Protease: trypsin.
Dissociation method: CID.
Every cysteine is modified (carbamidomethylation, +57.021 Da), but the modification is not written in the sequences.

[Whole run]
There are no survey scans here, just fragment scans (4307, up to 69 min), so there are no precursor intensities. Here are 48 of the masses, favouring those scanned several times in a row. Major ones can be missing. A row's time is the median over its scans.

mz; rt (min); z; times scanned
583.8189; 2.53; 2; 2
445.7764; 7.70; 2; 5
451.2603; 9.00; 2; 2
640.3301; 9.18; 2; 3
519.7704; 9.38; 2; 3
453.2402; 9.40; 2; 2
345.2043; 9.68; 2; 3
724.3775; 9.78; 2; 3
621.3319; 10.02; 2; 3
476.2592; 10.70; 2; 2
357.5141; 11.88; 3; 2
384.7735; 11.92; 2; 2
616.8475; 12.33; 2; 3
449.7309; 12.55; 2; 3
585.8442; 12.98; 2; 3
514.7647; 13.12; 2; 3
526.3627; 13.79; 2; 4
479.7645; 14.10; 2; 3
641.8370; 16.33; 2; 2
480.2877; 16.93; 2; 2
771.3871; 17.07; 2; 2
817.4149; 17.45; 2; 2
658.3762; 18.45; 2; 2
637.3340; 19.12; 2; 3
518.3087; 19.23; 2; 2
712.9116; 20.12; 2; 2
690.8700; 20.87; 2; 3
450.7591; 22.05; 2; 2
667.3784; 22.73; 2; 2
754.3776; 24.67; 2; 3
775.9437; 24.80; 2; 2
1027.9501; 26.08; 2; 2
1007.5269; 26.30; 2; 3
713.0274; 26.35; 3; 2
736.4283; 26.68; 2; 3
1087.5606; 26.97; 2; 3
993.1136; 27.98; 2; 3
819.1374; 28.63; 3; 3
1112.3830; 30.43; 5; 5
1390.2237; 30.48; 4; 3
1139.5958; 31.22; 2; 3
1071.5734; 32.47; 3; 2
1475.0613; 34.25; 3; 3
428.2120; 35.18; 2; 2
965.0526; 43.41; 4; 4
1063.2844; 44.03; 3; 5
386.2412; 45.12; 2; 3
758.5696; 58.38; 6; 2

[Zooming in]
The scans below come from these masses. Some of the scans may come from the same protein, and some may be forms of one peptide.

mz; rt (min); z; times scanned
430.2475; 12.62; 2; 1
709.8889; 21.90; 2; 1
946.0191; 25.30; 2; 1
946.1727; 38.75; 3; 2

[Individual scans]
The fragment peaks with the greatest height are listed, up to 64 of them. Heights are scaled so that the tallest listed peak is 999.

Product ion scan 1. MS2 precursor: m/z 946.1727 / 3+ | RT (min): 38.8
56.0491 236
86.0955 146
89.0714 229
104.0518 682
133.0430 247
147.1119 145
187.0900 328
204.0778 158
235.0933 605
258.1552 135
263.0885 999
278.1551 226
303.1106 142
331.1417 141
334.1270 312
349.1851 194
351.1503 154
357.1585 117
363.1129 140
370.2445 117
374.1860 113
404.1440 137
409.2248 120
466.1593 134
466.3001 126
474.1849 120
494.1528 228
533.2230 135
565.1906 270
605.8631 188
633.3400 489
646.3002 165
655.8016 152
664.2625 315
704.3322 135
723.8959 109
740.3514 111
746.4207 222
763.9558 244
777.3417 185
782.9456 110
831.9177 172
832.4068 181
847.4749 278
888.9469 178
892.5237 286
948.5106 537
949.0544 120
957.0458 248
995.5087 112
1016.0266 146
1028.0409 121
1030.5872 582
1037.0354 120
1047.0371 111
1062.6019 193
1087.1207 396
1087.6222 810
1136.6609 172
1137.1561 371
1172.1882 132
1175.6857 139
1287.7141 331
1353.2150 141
Ion assignments:
147.1119	y1
278.1551	y2
349.1851	y3
633.3400	y6
746.4207	y7
847.4749	y8
948.5106	y9
763.9558	y15(2+)
892.5237	y17(2+)
957.0458	y18(2+)
1030.5872	y19(2+)
1087.1207	y20(2+)
1136.6609	y21(2+)
1172.1882	y22(2+)
1287.7141	y24(2+)
1353.2150	y25(2+)
263.0885	b2
334.1270	b3
494.1528	b4
565.1906	b5
664.2625	b6
777.3417	b7
655.8016	b11(2+)
704.3322	b12(2+)
831.9177	b15(2+)
995.5087	b18(2+)
1037.0354	b19-H2O(2+)
235.0933	a2
466.1593	a4
258.1552	int(TR)
303.1106	int(ACA)
331.1417	int(CAV)
363.1129	int(MAC)
466.3001	int(PALAL)
86.0955	imm L/I
104.0518	imm M
133.0430	imm C(cam)
1087.6222	y20(2+) 13C
1137.1561	y21(2+) 13C
Rank 1: MMACAVIFETRPALALITTIANVAMK [99%]

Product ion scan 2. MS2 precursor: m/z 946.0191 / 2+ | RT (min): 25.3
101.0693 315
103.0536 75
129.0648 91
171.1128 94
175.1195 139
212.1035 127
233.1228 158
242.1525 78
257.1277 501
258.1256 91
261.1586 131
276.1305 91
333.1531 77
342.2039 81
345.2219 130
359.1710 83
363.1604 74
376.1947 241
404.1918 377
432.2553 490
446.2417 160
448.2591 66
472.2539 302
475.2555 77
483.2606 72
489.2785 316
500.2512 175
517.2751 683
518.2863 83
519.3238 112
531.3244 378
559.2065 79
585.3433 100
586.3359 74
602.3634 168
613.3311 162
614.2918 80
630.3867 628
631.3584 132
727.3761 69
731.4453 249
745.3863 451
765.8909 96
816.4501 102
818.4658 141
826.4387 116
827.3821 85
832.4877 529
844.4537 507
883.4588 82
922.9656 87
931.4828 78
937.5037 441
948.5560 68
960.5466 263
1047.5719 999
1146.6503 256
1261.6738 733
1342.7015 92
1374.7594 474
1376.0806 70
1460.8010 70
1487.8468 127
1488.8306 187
Ion assignments:
175.1195	y1
345.2219	y3
432.2553	y4
531.3244	y5
630.3867	y6
731.4453	y7
832.4877	y8
960.5466	y9
1047.5719	y10
1146.6503	y11
1261.6738	y12
1374.7594	y13
1487.8468	y14
129.0648	b2
257.1277	b3
404.1918	b4
517.2751	b5
745.3863	b7
844.4537	b8
931.4828	b9
500.2512	b5-NH3
613.3311	b6-NH3
727.3761	b7-H2O
826.4387	b8-H2O
1342.7015	b13-H2O
101.0693	a2
376.1947	a4
489.2785	a5
937.5037	parent-NH3(2+)
171.1128	int(GI)
261.1586	int(FL)
333.1531	int(GQF)
342.2039	int(LLD)
446.2417	int(GQFL)
Rank 1: AGQFLLDVSQTTVVSGIR [99%]

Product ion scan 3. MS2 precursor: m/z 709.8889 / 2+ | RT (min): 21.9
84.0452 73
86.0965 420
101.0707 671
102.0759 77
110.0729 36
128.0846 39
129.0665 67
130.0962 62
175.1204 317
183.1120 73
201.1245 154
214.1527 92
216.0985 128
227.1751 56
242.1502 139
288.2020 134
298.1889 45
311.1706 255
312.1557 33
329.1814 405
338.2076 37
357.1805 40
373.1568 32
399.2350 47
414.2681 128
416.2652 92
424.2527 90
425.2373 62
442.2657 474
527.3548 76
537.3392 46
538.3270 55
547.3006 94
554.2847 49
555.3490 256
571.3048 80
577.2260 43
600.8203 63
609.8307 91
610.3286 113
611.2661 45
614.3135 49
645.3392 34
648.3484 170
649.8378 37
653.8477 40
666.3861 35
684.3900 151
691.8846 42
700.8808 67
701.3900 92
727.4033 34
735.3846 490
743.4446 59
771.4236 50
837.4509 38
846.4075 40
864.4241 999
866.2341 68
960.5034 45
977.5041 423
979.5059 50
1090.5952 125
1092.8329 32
Ion assignments:
175.1204	y1
288.2020	y2
416.2652	y3
547.3006	y4
648.3484	y5
735.3846	y6
864.4241	y7
977.5041	y8
1090.5952	y9
609.8307	y10(2+)
201.1245	b2
329.1814	b3
442.2657	b4
555.3490	b5
684.3900	b6
771.4236	b7
399.2350	y3-NH3
846.4075	y7-H2O
600.8203	y10-H2O(2+)
183.1120	b2-H2O
311.1706	b3-H2O
312.1557	b3-NH3
424.2527	b4-H2O
425.2373	b4-NH3
537.3392	b5-H2O
538.3270	b5-NH3
666.3861	b6-H2O
414.2681	a4
527.3548	a5
700.8808	parent-H2O(2+)
214.1527	int(QL-CO)
216.0985	int(SQ)
227.1751	int(LL)
242.1502	int(QL)
84.0452	imm E-H2O
86.0965	imm L/I
101.0707	imm Q
610.3286	y10(2+) 13C
Rank 1: LSQLLESTMQIR [99%]

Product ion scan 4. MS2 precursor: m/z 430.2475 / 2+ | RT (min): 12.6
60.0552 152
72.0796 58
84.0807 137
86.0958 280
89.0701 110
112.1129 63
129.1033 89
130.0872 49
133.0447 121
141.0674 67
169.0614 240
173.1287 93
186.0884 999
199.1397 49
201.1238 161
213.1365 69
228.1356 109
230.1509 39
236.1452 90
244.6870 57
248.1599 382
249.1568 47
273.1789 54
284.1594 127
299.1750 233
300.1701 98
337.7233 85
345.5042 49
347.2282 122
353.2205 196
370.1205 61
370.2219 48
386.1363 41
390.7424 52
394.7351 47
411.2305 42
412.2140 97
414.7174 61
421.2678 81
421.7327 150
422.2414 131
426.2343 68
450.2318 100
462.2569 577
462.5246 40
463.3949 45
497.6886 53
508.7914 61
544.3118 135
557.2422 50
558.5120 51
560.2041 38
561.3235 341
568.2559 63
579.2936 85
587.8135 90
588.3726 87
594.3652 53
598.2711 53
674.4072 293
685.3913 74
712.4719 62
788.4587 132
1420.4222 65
Ion assignments:
248.1599	y2
347.2282	y3
462.2569	y4
561.3235	y5
674.4072	y6
788.4587	y7
394.7351	y7(2+)
186.0884	b2
299.1750	b3
129.1033	y1-H2O
130.0872	y1-NH3
230.1509	y2-H2O
169.0614	b2-NH3
421.7327	parent-NH3(2+)
173.1287	int(VT-CO)
201.1238	int(VT)
228.1356	int(NL)
72.0796	imm V
84.0807	imm K-NH3
86.0958	imm L/I
Rank 1: ANLVDVTK [99%]

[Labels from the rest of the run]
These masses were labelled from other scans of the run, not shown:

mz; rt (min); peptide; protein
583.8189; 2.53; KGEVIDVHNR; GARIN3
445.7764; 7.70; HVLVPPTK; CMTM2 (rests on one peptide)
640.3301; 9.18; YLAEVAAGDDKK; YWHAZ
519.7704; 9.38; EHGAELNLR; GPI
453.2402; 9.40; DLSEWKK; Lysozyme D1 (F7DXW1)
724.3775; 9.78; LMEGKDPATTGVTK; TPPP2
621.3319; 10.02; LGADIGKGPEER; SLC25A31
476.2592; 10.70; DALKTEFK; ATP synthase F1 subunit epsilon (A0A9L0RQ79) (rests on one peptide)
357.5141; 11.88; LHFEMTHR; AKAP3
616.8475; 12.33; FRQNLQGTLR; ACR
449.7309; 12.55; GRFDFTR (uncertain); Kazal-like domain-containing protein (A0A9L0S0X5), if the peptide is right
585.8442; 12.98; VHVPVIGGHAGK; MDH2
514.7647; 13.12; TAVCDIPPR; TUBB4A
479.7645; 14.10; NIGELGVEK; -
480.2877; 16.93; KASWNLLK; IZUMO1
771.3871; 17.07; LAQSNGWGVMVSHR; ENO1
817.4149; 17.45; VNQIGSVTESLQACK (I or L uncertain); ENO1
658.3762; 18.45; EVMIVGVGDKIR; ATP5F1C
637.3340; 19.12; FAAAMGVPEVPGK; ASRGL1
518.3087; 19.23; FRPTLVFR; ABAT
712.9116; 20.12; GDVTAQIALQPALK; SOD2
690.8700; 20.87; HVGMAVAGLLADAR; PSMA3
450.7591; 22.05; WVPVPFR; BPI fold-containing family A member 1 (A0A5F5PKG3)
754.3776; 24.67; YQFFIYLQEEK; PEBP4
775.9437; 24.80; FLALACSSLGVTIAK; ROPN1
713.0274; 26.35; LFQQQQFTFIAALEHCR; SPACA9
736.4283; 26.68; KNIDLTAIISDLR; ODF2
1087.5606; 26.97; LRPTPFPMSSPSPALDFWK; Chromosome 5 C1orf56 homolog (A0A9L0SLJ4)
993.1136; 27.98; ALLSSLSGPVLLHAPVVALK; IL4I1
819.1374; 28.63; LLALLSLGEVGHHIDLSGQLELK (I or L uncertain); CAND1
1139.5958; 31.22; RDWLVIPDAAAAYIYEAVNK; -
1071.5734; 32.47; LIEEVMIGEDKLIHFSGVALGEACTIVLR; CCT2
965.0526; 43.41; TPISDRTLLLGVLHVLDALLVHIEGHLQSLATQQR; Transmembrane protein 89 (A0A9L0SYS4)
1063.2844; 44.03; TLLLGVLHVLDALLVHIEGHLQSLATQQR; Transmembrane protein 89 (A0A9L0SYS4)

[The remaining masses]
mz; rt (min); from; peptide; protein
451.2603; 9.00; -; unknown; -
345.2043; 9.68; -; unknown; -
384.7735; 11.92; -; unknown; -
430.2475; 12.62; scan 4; ANLVDVTK; -
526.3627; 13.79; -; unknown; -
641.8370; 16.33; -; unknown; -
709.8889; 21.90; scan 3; LSQLLESTMQIR; -
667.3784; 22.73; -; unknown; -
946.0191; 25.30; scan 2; AGQFLLDVSQTTVVSGIR; -
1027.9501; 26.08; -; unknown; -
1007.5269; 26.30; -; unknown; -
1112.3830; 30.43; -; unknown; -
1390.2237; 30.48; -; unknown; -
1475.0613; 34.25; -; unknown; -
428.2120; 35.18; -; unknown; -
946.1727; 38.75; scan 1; MMACAVIFETRPALALITTIANVAMK; -
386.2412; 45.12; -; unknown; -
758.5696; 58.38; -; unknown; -